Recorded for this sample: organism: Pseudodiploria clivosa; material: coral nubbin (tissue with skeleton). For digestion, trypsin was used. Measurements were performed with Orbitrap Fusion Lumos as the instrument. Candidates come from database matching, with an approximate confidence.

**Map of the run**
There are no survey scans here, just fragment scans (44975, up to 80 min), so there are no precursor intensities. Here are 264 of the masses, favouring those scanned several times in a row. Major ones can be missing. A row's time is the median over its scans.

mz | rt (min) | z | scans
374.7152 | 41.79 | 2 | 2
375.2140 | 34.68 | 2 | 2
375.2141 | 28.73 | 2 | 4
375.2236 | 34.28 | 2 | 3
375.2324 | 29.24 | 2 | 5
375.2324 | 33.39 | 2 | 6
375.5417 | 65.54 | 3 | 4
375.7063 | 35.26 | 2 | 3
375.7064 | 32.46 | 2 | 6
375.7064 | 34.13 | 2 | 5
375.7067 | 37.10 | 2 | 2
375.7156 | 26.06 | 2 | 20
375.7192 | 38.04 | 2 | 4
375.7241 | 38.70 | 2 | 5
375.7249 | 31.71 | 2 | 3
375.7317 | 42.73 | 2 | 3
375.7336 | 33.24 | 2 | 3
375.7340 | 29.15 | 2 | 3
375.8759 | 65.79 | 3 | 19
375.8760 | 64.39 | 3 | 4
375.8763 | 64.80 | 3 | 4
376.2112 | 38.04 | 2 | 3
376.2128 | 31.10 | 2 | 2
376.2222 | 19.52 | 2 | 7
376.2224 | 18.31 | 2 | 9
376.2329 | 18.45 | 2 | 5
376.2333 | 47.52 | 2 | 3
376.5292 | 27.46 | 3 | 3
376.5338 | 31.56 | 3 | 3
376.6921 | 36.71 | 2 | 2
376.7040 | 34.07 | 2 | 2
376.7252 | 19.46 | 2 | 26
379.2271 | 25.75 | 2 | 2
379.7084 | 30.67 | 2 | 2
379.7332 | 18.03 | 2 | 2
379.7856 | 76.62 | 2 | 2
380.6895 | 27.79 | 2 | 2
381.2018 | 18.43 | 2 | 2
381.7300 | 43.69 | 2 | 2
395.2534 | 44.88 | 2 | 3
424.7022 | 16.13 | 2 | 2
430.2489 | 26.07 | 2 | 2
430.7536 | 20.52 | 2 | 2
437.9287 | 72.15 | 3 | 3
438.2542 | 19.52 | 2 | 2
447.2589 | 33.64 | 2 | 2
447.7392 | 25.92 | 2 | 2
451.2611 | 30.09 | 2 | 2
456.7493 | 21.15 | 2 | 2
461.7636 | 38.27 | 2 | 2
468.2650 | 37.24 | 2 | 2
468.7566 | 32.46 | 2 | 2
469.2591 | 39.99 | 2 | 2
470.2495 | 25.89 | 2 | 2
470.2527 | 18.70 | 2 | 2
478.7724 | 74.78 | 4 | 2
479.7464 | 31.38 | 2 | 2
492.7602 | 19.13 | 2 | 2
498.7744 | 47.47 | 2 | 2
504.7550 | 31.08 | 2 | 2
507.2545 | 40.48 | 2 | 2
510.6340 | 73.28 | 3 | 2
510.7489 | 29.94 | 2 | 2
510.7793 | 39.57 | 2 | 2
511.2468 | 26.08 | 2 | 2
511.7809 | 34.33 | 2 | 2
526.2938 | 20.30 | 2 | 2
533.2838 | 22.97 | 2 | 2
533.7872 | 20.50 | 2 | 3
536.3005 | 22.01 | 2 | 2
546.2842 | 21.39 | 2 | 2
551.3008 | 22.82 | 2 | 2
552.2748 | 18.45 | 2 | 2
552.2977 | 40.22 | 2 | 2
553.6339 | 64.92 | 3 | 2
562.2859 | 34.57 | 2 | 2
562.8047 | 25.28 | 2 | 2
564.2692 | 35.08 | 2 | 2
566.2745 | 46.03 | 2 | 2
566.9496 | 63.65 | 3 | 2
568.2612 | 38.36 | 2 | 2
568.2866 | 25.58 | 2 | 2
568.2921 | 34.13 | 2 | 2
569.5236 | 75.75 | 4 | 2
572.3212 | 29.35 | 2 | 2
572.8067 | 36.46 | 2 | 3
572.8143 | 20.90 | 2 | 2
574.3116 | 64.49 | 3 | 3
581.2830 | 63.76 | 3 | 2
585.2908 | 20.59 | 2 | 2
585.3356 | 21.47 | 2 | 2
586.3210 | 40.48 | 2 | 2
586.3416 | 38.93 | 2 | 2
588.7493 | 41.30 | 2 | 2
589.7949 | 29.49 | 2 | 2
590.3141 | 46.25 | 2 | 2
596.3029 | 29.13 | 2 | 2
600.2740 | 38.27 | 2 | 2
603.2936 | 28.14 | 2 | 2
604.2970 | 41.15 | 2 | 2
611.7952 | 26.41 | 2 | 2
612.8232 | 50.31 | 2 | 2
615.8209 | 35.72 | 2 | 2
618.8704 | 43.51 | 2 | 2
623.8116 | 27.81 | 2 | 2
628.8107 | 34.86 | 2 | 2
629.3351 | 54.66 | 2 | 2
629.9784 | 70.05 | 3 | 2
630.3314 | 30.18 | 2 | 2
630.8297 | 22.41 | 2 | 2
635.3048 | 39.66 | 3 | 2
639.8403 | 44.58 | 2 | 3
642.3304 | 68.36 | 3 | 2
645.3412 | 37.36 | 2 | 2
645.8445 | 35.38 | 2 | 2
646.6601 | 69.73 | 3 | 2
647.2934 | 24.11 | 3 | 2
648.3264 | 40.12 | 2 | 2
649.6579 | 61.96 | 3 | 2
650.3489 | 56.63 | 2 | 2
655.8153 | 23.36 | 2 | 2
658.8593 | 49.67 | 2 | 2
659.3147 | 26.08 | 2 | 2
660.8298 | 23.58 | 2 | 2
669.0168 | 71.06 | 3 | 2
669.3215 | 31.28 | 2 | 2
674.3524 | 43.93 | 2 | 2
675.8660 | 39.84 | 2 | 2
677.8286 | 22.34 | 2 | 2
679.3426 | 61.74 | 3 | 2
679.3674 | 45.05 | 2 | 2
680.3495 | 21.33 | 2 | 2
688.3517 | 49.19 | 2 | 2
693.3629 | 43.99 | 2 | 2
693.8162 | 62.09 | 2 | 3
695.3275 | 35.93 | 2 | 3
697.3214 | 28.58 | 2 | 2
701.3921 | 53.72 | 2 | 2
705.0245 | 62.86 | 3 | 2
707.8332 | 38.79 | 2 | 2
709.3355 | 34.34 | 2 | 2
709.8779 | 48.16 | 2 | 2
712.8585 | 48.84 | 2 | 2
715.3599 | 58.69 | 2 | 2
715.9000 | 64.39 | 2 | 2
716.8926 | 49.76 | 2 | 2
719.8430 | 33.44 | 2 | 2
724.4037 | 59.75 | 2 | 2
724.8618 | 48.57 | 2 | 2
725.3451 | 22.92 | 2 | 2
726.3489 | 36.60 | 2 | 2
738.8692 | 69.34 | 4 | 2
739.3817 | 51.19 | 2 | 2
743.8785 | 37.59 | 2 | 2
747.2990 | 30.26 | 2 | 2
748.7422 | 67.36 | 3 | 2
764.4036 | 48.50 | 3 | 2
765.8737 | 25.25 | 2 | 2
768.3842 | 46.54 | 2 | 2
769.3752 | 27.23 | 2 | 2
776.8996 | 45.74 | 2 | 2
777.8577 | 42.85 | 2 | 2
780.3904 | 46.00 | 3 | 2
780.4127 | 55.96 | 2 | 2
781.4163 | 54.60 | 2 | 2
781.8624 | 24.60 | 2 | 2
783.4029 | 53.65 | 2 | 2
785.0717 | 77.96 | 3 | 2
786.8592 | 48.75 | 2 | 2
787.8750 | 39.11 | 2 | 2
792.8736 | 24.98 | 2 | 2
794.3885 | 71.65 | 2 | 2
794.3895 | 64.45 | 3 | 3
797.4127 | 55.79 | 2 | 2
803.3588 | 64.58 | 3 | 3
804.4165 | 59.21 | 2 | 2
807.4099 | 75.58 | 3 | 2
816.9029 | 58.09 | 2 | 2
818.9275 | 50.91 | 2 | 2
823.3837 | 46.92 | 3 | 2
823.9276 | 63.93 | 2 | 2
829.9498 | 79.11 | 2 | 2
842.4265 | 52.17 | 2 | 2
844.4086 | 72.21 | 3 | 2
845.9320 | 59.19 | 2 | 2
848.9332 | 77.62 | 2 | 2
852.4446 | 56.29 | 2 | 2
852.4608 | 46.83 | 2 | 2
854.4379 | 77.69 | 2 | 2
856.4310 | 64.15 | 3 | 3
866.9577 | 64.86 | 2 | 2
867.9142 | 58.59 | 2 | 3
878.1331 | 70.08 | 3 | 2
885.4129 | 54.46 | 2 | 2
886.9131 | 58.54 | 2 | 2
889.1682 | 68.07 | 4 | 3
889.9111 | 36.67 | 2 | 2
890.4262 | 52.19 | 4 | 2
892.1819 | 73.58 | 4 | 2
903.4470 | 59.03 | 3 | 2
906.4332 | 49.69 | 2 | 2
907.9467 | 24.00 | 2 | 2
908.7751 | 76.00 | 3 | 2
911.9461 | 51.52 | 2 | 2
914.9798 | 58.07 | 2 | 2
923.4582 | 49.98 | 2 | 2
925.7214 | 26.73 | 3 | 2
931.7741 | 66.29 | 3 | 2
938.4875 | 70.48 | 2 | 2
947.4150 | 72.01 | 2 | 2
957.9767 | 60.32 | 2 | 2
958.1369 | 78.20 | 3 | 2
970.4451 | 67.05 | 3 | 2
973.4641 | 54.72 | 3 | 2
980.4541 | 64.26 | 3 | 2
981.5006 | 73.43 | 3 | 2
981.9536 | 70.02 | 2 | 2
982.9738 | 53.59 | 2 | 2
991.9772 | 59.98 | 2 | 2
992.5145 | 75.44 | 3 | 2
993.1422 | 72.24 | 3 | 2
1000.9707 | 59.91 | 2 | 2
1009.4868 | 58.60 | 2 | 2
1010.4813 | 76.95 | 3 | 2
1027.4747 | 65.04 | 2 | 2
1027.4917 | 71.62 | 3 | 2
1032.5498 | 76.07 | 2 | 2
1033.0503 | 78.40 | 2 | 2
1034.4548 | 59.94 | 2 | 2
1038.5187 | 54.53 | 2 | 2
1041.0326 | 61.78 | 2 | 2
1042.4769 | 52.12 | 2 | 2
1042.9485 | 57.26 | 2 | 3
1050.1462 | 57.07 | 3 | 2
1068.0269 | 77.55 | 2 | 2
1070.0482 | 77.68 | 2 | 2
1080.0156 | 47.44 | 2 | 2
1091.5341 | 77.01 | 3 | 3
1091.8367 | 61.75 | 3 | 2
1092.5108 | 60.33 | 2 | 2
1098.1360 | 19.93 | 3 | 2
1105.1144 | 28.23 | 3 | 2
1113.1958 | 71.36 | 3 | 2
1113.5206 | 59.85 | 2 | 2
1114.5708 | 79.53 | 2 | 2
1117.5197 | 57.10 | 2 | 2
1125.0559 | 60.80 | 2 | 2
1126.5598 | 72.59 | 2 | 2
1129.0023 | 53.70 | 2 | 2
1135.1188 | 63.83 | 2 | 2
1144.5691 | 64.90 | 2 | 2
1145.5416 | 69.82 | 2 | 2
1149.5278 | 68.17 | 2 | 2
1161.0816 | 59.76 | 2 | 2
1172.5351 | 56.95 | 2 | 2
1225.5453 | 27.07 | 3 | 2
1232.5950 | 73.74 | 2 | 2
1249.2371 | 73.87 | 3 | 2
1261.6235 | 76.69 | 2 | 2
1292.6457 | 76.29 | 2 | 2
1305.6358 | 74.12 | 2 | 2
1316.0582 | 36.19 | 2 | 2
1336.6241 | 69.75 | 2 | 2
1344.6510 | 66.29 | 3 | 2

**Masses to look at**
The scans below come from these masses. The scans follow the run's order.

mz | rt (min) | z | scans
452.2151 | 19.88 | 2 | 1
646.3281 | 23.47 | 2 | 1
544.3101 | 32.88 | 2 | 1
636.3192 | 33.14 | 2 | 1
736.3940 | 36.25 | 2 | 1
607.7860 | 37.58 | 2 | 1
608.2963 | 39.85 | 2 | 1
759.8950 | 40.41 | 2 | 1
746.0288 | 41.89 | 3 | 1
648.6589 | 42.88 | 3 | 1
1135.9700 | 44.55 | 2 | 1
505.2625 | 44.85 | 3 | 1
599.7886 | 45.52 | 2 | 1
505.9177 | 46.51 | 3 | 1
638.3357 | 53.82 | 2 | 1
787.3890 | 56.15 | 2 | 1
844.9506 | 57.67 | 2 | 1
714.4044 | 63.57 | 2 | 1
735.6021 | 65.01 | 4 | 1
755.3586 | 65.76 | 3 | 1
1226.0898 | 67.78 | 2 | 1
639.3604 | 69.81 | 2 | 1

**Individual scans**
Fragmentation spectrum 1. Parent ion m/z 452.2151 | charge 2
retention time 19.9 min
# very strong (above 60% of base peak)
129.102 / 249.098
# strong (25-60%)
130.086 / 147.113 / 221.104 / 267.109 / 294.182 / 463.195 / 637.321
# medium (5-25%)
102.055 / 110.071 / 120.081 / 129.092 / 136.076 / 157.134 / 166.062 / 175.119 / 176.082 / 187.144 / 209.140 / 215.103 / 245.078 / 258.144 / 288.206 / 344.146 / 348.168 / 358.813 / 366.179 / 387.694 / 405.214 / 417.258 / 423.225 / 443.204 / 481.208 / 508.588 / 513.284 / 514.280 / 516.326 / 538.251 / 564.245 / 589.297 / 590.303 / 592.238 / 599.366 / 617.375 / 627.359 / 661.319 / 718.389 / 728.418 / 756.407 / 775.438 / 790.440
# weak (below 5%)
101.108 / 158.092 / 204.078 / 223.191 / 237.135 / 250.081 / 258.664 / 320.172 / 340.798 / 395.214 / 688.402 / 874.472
Fragment assignments: 147.113 y1 +K, 294.182 y2 +F, 423.225 y3 +E, 538.251 y4 +D, 637.321 y5 +V, 387.694 y6++ +H, 267.109 b2 +EH, 366.179 b3 +V, 481.208 b4 +D, 129.102 y1-H2O, 130.086 y1-NH3, 405.214 y3-H2O, 249.098 b2-H2O, 348.168 b3-H2O, 463.195 b4-H2O, 592.238 b5-H2O, 102.055 a1, 209.140 HV-CO internal, 215.103 VD internal, 237.135 HV internal, 245.078 DE internal, 344.146 VDE internal, 101.108 K immonium, 110.071 H immonium, 120.081 F immonium
Top hit: EHVDEFK, probability 99%

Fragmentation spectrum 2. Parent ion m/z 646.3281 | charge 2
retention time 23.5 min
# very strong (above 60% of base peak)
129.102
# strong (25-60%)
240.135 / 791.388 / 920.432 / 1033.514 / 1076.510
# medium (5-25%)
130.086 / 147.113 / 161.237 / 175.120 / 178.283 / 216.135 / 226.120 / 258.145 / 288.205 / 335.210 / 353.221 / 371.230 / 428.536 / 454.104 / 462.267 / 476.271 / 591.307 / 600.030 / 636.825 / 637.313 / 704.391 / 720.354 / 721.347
Fragment assignments: 175.120 y1 +R, 462.267 y4 +VST, 591.307 y5 +E, 720.354 y6 +E, 791.388 y7 +A, 920.432 y8 +E, 1033.514 y9 +L, 258.145 b2 +EK, 371.230 b3 +L, 240.135 b2-H2O, 353.221 b3-H2O, 636.825 parent-H2O++, 637.313 parent-NH3++
Top hit: EKLEAEEVSTR via the M+1 peak, probability 90%

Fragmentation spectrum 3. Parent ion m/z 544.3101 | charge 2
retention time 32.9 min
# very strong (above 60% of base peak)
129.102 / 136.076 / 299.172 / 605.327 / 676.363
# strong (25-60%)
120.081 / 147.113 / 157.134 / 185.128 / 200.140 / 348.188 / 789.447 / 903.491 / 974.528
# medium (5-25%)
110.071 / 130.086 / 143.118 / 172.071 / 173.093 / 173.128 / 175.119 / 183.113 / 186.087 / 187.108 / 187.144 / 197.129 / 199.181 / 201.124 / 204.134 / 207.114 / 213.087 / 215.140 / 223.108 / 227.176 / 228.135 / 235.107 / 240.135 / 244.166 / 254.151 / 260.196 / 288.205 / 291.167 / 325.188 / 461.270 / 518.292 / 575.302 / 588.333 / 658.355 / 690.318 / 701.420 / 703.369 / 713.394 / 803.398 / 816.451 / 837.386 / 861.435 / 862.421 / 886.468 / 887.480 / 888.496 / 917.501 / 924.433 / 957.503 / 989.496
Fragment assignments: 147.113 y1 +K, 204.134 y2 +G, 291.167 y3 +S, 348.188 y4 +G, 461.270 y5 +L, 518.292 y6 +G, 605.327 y7 +S, 676.363 y8 +A, 789.447 y9 +L, 903.491 y10 +N, 974.528 y11 +A, 185.128 b2 +IA, 299.172 b3 +N, 129.102 y1-H2O, 130.086 y1-NH3, 187.108 y2-NH3, 658.355 y8-H2O, 886.468 y10-NH3, 957.503 y11-NH3, 157.134 a2, 186.087 AN internal, 200.140 NL-CO internal, 228.135 NL internal
Top hit: IANLASGLGSGK, probability 99%

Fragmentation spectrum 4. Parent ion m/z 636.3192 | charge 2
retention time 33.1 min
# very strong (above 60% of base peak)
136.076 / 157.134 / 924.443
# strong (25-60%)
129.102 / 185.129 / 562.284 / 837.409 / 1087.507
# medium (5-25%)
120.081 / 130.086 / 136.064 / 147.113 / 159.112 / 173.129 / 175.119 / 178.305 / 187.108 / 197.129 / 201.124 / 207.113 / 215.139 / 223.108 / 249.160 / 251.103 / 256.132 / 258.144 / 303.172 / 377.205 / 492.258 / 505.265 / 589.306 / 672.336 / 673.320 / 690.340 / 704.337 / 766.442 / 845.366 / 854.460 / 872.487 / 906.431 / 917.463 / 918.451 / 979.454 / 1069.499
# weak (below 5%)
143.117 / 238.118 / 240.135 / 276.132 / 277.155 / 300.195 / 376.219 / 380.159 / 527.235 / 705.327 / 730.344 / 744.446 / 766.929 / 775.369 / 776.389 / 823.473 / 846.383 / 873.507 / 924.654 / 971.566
Fragment assignments: 147.113 y1 +K, 377.205 y3 +TE, 505.265 y4 +Q, 562.284 y5 +G, 690.340 y6 +Q, 837.409 y7 +F, 924.443 y8 +S, 1087.507 y9 +Y, 185.129 b2 +AL, 129.102 y1-H2O, 130.086 y1-NH3, 258.144 y2-H2O, 672.336 y6-H2O, 673.320 y6-NH3, 906.431 y8-H2O, 1069.499 y9-H2O, 979.454 b9-NH3, 157.134 a2, 223.108 YS-CO internal, 249.160 LY-CO internal, 251.103 YS internal, 277.155 LY internal, 120.081 F immonium, 136.076 Y immonium
Top hit: ALYSFQGQTEK, probability 99%

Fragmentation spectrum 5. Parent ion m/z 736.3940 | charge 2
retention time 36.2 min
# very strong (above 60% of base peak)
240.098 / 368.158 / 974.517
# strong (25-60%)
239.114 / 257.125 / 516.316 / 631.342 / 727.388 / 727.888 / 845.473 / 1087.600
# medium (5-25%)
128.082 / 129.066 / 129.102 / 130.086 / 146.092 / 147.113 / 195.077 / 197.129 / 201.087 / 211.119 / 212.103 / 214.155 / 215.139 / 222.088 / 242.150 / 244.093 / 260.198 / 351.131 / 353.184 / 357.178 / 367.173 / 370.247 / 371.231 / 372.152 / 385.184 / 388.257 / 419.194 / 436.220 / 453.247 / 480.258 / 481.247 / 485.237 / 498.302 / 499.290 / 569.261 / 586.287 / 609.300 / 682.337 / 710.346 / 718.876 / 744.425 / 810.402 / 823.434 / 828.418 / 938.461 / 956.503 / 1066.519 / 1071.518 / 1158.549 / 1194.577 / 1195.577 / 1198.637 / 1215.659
Fragment assignments: 147.113 y1 +K, 260.198 y2 +L, 388.257 y3 +Q, 516.316 y4 +Q, 631.342 y5 +D, 744.425 y6 +L, 845.473 y7 +T, 974.517 y8 +E, 1087.600 y9 +I, 1215.659 y10 +Q, 257.125 b2 +QQ, 385.184 b3 +Q, 129.102 y1-H2O, 130.086 y1-NH3, 370.247 y3-H2O, 371.231 y3-NH3, 498.302 y4-H2O, 499.290 y4-NH3, 956.503 y8-H2O, 1198.637 y10-NH3, 239.114 b2-H2O, 240.098 b2-NH3, 367.173 b3-H2O, 368.158 b3-NH3, 480.258 b4-H2O, 609.300 b5-H2O, 710.346 b6-H2O, 823.434 b7-H2O, 938.461 b8-H2O, 1066.519 b9-H2O, 1194.577 b10-H2O, 727.388 parent-H2O++, 197.129 TL-H2O internal, 214.155 QI-CO internal, 215.139 TL internal, 242.150 QI internal, 244.093 DQ internal, 357.178 LDQ internal, 372.152 DQQ internal, 485.237 LDQQ internal, 727.888 parent-H2O++ 13C, 1195.577 b10-H2O 13C
Top hit: QQQIETLDQQLK, probability 99%

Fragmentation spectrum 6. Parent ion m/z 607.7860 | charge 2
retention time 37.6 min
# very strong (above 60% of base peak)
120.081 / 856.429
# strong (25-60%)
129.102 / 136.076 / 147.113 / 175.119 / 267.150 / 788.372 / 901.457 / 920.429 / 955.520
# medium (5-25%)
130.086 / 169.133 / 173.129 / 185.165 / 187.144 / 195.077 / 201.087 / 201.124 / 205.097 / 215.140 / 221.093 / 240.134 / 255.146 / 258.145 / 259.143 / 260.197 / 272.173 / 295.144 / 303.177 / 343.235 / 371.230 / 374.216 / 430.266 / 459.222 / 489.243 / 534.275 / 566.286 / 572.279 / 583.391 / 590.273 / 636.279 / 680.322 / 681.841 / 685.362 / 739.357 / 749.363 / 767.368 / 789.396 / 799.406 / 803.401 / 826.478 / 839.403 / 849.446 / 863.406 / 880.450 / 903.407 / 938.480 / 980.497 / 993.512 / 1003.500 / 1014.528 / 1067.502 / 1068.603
Fragment assignments: 175.119 y1 +R, 303.177 y2 +Q, 374.216 y3 +A, 489.243 y4 +D, 636.279 y5 +M[Oxidation], 749.363 y6 +L, 863.406 y7 +N, 920.429 y8 +G, 1067.502 y9 +F, 295.144 b2 +FF, 572.279 y5-CH4SO, 685.362 y6-CH4SO, 799.406 y7-CH4SO, 856.429 y8-CH4SO, 903.407 y8-NH3, 1003.500 y9-CH4SO, 267.150 a2, 120.081 F immonium
Top hit: FFGNLM[Oxidation]DAQR, probability 99%

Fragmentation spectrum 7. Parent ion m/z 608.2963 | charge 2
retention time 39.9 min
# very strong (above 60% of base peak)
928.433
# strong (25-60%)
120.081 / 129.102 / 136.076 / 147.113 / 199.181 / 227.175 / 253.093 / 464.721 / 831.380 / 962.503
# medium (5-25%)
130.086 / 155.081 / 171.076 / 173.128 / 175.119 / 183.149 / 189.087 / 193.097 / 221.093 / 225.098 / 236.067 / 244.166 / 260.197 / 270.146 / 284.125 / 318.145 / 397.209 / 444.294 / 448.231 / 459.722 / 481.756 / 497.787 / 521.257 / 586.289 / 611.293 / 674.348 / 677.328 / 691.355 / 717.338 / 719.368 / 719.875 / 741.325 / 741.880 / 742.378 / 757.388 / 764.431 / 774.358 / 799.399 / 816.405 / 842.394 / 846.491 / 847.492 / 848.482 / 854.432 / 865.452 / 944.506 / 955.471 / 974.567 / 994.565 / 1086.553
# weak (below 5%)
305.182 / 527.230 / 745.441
Fragment assignments: 175.119 y1 +R, 448.231 y3 +SW, 611.293 y4 +Y, 774.358 y5 +Y, 831.380 y6 +G, 928.433 y7 +P, 464.721 y7++, 189.087 b2 +ST, 171.076 b2-H2O, 270.146 b3-H2O, 318.145 PGY internal, 136.076 Y immonium
Top hit: STVPGYYSWR, probability 99%

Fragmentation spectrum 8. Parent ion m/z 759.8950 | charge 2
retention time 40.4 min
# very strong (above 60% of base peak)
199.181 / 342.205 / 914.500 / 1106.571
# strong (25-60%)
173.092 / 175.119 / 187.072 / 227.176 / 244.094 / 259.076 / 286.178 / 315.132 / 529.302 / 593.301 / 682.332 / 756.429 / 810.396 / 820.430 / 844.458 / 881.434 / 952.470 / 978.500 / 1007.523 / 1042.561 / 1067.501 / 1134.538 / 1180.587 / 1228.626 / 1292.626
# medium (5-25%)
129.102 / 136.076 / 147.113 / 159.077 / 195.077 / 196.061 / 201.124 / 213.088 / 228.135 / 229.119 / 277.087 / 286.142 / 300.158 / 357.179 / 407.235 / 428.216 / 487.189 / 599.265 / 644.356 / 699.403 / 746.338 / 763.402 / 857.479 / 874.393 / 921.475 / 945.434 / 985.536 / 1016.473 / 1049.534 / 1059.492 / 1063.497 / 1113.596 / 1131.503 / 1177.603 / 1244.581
Fragment assignments: 147.113 y1 +K, 407.235 y3 +M[Oxidation]L, 593.301 y5 +GE, 763.402 y7 +GI, 820.430 y8 +G, 921.475 y9 +T, 978.500 y10 +G, 1049.534 y11 +A, 1106.571 y12 +G, 1177.603 y13 +A, 1292.626 y14 +D, 227.176 b2 +IL, 342.205 b3 +D, 129.102 y1-H2O, 529.302 y5-CH4SO, 756.429 y8-CH4SO, 857.479 y9-CH4SO, 914.500 y10-CH4SO, 985.536 y11-CH4SO, 1042.561 y12-CH4SO, 1113.596 y13-CH4SO, 1228.626 y14-CH4SO, 199.181 a2, 228.135 GGI internal, 244.094 DAG internal, 300.158 LDA internal, 315.132 DAGA internal, 357.179 LDAG internal
Top hit: ILDAGAGTGGIGEM[Oxidation]LK, probability 99%
Likely interfering peptide: EM[Oxidation]LDAAQFYM[Oxidation]NR [z=2] - 175.119 y1, 277.087 b2, 599.265 y4, 746.338 y5, 874.393 y6, 945.434 y7, 1016.473 y8, 1131.503 y9, 1244.581 y10

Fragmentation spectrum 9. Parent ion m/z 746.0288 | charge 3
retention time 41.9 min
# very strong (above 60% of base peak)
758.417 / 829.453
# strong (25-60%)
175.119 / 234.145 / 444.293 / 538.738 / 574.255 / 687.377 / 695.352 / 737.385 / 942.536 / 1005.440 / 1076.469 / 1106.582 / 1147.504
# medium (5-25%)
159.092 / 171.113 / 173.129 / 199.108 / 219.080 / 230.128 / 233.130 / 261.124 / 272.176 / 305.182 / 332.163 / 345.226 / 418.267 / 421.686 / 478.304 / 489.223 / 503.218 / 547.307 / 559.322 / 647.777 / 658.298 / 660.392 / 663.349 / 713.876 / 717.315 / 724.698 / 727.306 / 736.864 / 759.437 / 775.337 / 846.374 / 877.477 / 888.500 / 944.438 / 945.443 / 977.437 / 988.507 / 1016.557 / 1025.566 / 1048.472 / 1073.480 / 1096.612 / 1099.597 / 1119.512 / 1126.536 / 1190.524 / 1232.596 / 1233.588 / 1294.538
Fragment assignments: 175.119 y1 +R, 345.226 y3 +AV, 444.293 y4 +V, 559.322 y5 +D, 687.377 y6 +Q, 758.417 y7 +A, 829.453 y8 +A, 942.536 y9 +L, 421.686 b8++, 1005.440 b9 +Y, 503.218 b9++, 1076.469 b10 +A, 538.738 b10++, 1147.504 b11 +A, 574.255 b11++, 1294.538 b12 +M[Oxidation], 647.777 b12++, 1096.612 y11-CH4SO, 737.385 y14-H2O++, 727.306 b7-H2O, 977.437 a9, 1048.472 a10, 1119.512 a11, 724.698 parent-CH4SO+++, 171.113 VA internal, 219.080 AM[Oxidation] internal, 233.130 PY-CO internal, 261.124 PY internal, 332.163 PYA internal
Top hit: ADRDEASPYAAM[Oxidation]LAAQDVAVR, probability 99%
Likely interfering peptide: QGSLTQEQAAAFLK [z=2] - 478.304 y4, 877.477 y8, 1106.582 y10, 1232.596 b12

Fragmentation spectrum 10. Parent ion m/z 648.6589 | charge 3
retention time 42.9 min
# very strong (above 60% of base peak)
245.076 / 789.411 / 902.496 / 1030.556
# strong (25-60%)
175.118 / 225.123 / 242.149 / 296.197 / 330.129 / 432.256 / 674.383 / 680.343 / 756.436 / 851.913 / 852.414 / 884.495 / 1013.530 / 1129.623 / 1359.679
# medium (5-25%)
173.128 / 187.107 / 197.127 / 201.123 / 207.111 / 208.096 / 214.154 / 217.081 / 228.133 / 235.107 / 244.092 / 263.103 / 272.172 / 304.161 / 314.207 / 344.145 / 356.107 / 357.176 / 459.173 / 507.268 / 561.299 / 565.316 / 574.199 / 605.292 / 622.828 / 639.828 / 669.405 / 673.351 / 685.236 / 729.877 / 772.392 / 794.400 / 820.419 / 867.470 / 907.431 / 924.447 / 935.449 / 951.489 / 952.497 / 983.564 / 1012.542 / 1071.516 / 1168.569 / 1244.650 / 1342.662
Fragment assignments: 175.118 y1 +R, 304.161 y2 +E, 432.256 y3 +K, 561.299 y4 +E, 674.383 y5 +L, 789.411 y6 +N[Deamidated], 902.496 y7 +L, 1030.556 y8 +Q, 1129.623 y9 +V, 565.316 y9++, 1244.650 y10 +D, 622.828 y10++, 1359.679 y11 +D, 680.343 y11++, 729.877 y12++ +V, 794.400 y13++ +E, 851.913 y14++ +D, 242.149 b2 +LQ, 357.176 b3 +D, 772.392 y6-NH3, 1012.542 y8-H2O, 1013.530 y8-NH3, 507.268 y8-NH3++, 1342.662 y11-NH3, 907.431 y15-NH3++, 225.123 b2-NH3, 214.154 a2, 217.081 DE-CO internal, 228.133 VQ internal, 244.092 QD internal, 245.076 DE internal, 330.129 VDD internal, 344.145 DEV internal, 459.173 DEVD internal, 852.414 y14++ 13C
Top hit: LQDEVDDVQLN[Deamidated]LEKER, probability 99%

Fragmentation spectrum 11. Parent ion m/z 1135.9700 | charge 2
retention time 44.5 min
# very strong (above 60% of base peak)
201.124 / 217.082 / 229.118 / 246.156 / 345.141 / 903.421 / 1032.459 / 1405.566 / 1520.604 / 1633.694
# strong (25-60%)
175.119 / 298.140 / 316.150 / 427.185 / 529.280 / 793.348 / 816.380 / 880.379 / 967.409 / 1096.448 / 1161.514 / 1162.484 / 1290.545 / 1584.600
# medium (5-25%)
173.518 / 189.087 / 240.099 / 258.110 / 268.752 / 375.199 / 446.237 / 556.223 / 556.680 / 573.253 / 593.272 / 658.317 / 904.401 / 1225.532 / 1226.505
Fragment assignments: none made
Top hit: unidentified

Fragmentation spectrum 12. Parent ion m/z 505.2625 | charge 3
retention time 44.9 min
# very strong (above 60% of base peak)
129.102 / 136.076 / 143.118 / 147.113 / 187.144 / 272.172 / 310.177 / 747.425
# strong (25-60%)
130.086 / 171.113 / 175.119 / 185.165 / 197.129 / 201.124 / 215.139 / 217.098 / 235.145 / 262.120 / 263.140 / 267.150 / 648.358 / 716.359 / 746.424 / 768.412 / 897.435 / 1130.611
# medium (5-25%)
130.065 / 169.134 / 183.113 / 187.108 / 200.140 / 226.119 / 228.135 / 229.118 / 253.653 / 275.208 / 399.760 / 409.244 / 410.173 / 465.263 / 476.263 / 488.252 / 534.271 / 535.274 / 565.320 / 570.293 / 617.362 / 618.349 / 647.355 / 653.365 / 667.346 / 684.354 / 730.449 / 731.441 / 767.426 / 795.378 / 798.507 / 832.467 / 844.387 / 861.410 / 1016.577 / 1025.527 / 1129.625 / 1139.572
Fragment assignments: 147.113 y1 +K, 310.177 y2 +Y, 409.244 y3 +V, 253.653 y4++ +P, 653.365 y5 +F, 897.435 y7 +ED, 1025.527 y8 +K, 1139.572 y9 +N, 570.293 y9++, 262.120 b2 +FN, 861.410 b7, 129.102 y1-H2O, 130.086 y1-NH3, 844.387 b7-NH3, 136.076 Y immonium
Top hit: FNINKEDFPVYK, probability 99%

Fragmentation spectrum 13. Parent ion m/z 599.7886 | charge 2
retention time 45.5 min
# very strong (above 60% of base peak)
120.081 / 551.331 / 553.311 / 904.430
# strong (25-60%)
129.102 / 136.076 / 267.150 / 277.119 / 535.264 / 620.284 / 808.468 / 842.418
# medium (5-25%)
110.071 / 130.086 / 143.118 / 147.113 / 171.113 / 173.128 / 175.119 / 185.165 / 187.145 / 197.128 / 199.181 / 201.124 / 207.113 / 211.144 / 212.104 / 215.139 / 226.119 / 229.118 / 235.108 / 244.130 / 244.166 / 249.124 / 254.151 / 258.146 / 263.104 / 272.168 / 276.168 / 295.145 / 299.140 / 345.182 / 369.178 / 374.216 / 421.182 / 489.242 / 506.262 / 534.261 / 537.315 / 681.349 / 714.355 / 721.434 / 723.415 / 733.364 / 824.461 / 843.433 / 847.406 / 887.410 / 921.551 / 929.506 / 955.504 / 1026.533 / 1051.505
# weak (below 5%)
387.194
Compared with scan 6, the neutral mass is about 15.99 Da lighter. Recurring here: scan 6's b2, y1, y3 and y4. Moved by the same mass: scan 6's y5 to 620.284, y6 to 733.364, y7 to 847.406, y8 to 904.430, y9 to 1051.505.
Fragment assignments: 175.119 y1 +R, 374.216 y3 +AQ, 489.242 y4 +D, 620.284 y5 +M, 733.364 y6 +L, 847.406 y7 +N, 904.430 y8 +G, 1051.505 y9 +F, 295.145 b2 +FF, 887.410 y8-NH3, 267.150 a2, 120.081 F immonium
Top hit: FFGNLMDAQR, probability 99%

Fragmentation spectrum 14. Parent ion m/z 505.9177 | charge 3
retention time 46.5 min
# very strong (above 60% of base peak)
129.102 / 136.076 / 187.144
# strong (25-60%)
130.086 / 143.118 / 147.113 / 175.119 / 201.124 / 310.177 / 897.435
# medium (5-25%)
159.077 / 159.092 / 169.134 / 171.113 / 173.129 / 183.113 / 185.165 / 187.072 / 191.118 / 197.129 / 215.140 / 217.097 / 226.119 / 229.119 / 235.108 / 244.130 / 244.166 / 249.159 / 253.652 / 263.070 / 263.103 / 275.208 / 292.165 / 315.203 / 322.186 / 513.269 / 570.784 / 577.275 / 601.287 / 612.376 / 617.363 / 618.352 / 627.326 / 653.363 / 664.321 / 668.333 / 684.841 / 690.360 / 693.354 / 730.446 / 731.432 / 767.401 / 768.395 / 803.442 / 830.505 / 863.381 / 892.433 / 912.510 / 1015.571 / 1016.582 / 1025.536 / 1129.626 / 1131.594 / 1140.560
Compared with scan 12, the neutral mass is about 1.97 Da heavier. Recurring here: scan 12's y1, y2, y4++, y5, y7 and y8. Shifted by that mass: that scan's b7 to 863.381.
Fragment assignments: 147.113 y1 +K, 310.177 y2 +Y, 253.652 y4++ +PV, 653.363 y5 +F, 768.395 y6 +D, 897.435 y7 +E, 1025.536 y8 +K, 513.269 y8++, 1140.560 y9 +N[Deamidated], 570.784 y9++, 627.326 y10++ +I, 684.841 y11++ +N[Deamidated], 263.103 b2 +FN[Deamidated], 863.381 b7, 129.102 y1-H2O, 130.086 y1-NH3, 292.165 y2-H2O, 235.108 a2, 136.076 Y immonium
Top hit: FN[Deamidated]IN[Deamidated]KEDFPVYK, probability 99%

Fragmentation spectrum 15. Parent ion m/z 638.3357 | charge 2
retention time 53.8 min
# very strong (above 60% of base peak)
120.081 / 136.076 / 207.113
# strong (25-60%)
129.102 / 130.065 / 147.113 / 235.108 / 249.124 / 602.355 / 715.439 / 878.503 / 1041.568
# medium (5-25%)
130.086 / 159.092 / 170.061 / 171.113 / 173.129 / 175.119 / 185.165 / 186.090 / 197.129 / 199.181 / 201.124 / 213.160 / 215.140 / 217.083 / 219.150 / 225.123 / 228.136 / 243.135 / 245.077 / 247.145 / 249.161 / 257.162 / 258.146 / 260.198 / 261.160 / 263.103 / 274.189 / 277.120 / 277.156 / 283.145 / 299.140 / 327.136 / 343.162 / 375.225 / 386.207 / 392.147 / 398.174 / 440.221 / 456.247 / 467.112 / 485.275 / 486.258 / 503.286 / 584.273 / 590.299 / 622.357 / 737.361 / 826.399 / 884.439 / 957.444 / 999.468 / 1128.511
Fragment assignments: 147.113 y1 +K, 260.198 y2 +L, 375.225 y3 +D, 503.286 y4 +Q, 602.355 y5 +V, 715.439 y6 +L, 878.503 y7 +Y, 1041.568 y8 +Y, 235.108 b2 +SF, 398.174 b3 +Y, 129.102 y1-H2O, 130.086 y1-NH3, 485.275 y4-H2O, 486.258 y4-NH3, 207.113 a2, 185.165 LV-CO internal, 213.160 LV internal, 228.136 VQ internal, 249.161 YL-CO internal, 277.156 YL internal, 299.140 YY-CO internal, 327.136 YY internal, 343.162 VQD internal, 440.221 YYL internal, 456.247 LVQD internal, 120.081 F immonium, 136.076 Y immonium
Top hit: SFYYLVQDLK, probability 99%

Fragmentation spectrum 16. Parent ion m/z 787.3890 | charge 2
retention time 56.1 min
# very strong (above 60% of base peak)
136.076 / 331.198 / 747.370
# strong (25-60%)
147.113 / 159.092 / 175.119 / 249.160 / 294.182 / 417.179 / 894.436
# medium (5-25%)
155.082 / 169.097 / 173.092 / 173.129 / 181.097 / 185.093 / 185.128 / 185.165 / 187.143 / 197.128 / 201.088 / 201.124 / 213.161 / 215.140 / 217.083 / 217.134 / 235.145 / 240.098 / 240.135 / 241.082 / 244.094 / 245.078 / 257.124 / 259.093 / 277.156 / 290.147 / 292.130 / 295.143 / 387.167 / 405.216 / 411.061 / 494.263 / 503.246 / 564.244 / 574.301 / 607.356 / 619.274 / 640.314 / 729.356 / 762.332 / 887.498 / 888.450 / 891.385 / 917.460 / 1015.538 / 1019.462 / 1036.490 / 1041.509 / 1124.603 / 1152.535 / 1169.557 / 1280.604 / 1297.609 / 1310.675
Fragment assignments: 147.113 y1 +K, 331.198 y3 +PS, 503.246 y5 +GD, 747.370 y7 +PF, 894.436 y8 +F, 1041.509 y9 +F, 1169.557 y10 +Q, 1297.609 y11 +Q, 277.156 b2 +IY, 405.216 b3 +Q, 729.356 y7-H2O, 1152.535 y10-NH3, 1280.604 y11-NH3, 640.314 y11-H2O++, 249.160 a2, 185.093 PS internal, 257.124 QQ internal, 292.130 YQ internal, 295.143 FF internal, 417.179 PFGD internal, 136.076 Y immonium
Top hit: IYQQFFPFGDPSK, probability 99%

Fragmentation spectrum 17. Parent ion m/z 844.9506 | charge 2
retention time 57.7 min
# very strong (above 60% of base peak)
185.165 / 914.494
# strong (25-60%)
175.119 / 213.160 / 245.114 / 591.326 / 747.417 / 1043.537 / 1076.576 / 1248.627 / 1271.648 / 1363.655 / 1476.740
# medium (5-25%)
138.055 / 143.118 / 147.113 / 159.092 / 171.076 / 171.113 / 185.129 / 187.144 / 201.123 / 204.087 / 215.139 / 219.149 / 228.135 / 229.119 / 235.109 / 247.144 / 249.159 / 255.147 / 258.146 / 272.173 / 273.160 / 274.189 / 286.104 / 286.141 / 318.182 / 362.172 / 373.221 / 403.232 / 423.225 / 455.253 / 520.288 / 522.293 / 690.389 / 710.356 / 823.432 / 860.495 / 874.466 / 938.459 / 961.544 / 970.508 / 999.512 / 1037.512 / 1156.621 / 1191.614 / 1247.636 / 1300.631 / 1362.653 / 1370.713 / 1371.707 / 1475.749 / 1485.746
Fragment assignments: 175.119 y1 +R, 272.173 y2 +P, 373.221 y3 +T, 520.288 y4 +F, 591.326 y5 +A, 690.389 y6 +V, 747.417 y7 +G, 860.495 y8 +L, 961.544 y9 +T, 1076.576 y10 +N[Deamidated], 1191.614 y11 +D, 1248.627 y12 +G, 1363.655 y13 +N[Deamidated], 1476.740 y14 +L, 213.160 b2 +LV, 999.512 b10, 255.147 y2-NH3, 185.165 a2, 143.118 LG-CO internal, 171.113 LG internal, 187.144 TL-CO internal, 201.123 LN[Deamidated]-CO internal, 215.139 TL internal, 228.135 GVA internal, 229.119 LN[Deamidated] internal, 286.141 LN[Deamidated]G internal, 318.182 VAF internal
Top hit: LVLN[Deamidated]GDN[Deamidated]TLGVAFTPR, probability 99%

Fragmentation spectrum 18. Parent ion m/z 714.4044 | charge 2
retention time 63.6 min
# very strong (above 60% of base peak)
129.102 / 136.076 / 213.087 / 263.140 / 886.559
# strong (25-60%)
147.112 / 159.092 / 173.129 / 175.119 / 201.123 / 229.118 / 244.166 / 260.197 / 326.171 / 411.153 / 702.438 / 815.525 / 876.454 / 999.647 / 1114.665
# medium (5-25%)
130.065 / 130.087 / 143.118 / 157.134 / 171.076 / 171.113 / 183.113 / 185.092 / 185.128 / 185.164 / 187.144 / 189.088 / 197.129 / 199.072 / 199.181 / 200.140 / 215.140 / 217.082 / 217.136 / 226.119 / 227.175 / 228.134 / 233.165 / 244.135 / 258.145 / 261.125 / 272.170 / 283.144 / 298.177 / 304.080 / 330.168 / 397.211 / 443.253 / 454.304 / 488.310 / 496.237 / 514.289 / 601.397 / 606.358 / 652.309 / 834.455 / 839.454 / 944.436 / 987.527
Fragment assignments: 147.112 y1 +K, 260.197 y2 +L, 488.310 y4 +DI, 601.397 y5 +L, 702.438 y6 +T, 815.525 y7 +L, 886.559 y8 +A, 999.647 y9 +I, 1114.665 y10 +D, 606.358 y11++ +P, 217.082 b2 +ES, 129.102 y1-H2O, 130.087 y1-NH3, 199.072 b2-H2O, 411.153 b4-H2O, 189.088 a2, 326.171 PDI internal, 330.168 TLD internal, 397.211 PDIA internal, 443.253 LTLD internal
Top hit: ESPDIALTLDILK, probability 99%

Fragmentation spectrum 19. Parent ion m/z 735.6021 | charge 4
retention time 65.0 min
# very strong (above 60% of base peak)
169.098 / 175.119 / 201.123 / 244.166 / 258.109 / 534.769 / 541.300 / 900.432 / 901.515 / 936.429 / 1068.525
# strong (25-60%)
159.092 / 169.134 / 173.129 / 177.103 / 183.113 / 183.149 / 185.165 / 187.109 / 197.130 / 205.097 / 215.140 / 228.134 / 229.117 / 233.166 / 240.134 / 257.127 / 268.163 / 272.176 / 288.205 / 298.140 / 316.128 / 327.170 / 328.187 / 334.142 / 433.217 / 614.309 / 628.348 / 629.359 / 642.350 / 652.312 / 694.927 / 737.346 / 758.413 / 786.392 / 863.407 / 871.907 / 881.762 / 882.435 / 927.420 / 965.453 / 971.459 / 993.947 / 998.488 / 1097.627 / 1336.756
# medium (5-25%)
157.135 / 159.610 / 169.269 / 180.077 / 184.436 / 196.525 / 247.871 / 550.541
Fragment assignments: none made
Top hit: no reliable match

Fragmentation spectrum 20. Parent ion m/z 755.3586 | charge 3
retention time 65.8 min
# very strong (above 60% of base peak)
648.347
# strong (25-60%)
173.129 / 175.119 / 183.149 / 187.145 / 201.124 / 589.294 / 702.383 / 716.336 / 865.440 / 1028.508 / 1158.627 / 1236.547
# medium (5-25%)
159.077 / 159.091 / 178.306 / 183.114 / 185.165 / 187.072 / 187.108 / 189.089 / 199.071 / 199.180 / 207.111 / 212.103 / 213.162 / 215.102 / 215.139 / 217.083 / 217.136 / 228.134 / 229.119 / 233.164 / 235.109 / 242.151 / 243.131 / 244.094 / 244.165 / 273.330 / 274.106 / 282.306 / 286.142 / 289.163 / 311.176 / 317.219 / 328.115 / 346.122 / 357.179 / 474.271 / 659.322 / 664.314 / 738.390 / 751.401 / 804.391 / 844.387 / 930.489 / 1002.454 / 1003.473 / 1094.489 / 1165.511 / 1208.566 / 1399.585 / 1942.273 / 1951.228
Fragment assignments: 175.119 y1 +R, 474.271 y4 +ALD, 589.294 y5 +N[Deamidated], 702.383 y6 +L, 865.440 y7 +Y, 1028.508 y8 +Y, 664.314 b5, 1094.489 b9, 1165.511 b10 +A, 1236.547 b11 +A, 286.142 y5-H2O++, 1002.454 y17-NH3++, 274.106 DSA internal, 357.179 QLN[Deamidated] internal
Top hit: SREYQLN[Deamidated]DSAAYYLN[Deamidated]ALDR, probability 90%

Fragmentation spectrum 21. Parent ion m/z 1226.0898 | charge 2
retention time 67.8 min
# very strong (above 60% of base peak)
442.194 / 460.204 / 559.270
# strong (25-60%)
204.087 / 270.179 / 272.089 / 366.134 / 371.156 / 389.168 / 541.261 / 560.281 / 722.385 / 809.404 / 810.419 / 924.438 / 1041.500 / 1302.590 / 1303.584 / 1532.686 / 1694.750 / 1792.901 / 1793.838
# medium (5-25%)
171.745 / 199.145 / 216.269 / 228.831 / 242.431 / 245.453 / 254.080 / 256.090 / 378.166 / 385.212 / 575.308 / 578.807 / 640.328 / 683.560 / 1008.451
Fragment assignments: 575.308 y5, 722.385 y6 +F, 809.404 y7 +S, 924.438 y8 +N[Deamidated], 1303.584 y11 +TN[Deamidated]Y, 1694.750 y14 +YDI, 1793.838 y15 +V, 389.168 b4, 460.204 b5 +A, 559.270 b6 +V, 272.089 b3-H2O, 371.156 b4-H2O, 442.194 b5-H2O, 541.261 b6-H2O, 640.328 b7-H2O, 199.145 VV internal, 270.179 VAV internal, 378.166 VYD internal
Top hit: DSSVAVVVYDITN[Deamidated]YN[Deamidated]SFQQTAK, probability 75%; alternatively something else, probability 25%

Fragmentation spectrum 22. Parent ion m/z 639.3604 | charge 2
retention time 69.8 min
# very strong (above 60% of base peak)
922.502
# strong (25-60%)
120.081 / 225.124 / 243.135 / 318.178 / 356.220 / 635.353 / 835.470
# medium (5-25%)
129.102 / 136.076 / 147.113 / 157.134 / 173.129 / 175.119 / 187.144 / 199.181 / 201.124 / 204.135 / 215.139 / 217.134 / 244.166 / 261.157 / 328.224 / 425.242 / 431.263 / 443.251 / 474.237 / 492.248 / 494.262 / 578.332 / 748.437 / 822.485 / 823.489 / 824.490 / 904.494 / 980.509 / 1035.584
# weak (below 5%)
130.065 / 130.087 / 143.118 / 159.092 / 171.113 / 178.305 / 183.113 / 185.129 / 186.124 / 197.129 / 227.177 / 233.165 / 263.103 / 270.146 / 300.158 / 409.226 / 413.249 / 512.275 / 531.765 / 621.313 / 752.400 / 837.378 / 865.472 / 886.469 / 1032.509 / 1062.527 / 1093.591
Fragment assignments: 147.113 y1 +K, 204.135 y2 +G, 261.157 y3 +G, 318.178 y4 +G, 431.263 y5 +I, 578.332 y6 +F, 635.353 y7 +G, 748.437 y8 +L, 835.470 y9 +S, 922.502 y10 +S, 1035.584 y11 +I, 243.135 b2 +[Acetyl]-SL, 356.220 b3 +I, 443.251 b4 +S, 129.102 y1-H2O, 130.087 y1-NH3, 186.124 y2-H2O, 904.494 y10-H2O, 225.124 b2-H2O, 425.242 b4-H2O, 512.275 b5-H2O, 215.139 a2, 328.224 a3, 143.118 LG-CO internal, 171.113 LG internal, 173.129 IS-CO internal, 183.113 IS-H2O internal, 199.181 LI-CO internal, 201.124 IS internal, 227.177 LI internal, 120.081 F immonium
Top hit: [Acetyl]-SLISSLGFIGGGK, probability 99%

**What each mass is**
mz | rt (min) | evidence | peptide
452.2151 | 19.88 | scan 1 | EHVDEFK
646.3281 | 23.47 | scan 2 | EKLEAEEVSTR via the M+1 peak
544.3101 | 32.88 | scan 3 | IANLASGLGSGK
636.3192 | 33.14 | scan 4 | ALYSFQGQTEK
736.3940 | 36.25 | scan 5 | QQQIETLDQQLK
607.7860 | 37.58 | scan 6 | FFGNLM[Oxidation]DAQR
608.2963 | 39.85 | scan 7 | STVPGYYSWR
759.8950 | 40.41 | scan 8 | ILDAGAGTGGIGEM[Oxidation]LK
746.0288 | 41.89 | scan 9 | ADRDEASPYAAM[Oxidation]LAAQDVAVR
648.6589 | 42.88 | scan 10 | LQDEVDDVQLN[Deamidated]LEKER
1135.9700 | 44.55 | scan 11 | no label
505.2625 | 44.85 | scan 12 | FNINKEDFPVYK
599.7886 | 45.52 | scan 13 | FFGNLMDAQR
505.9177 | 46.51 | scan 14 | FN[Deamidated]IN[Deamidated]KEDFPVYK
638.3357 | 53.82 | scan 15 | SFYYLVQDLK
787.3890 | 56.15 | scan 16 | IYQQFFPFGDPSK
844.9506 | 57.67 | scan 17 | LVLN[Deamidated]GDN[Deamidated]TLGVAFTPR
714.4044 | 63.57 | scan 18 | ESPDIALTLDILK
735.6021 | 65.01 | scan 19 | no label
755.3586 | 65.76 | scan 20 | SREYQLN[Deamidated]DSAAYYLN[Deamidated]ALDR
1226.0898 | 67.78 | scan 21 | DSSVAVVVYDITN[Deamidated]YN[Deamidated]SFQQTAK (uncertain)
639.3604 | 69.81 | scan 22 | [Acetyl]-SLISSLGFIGGGK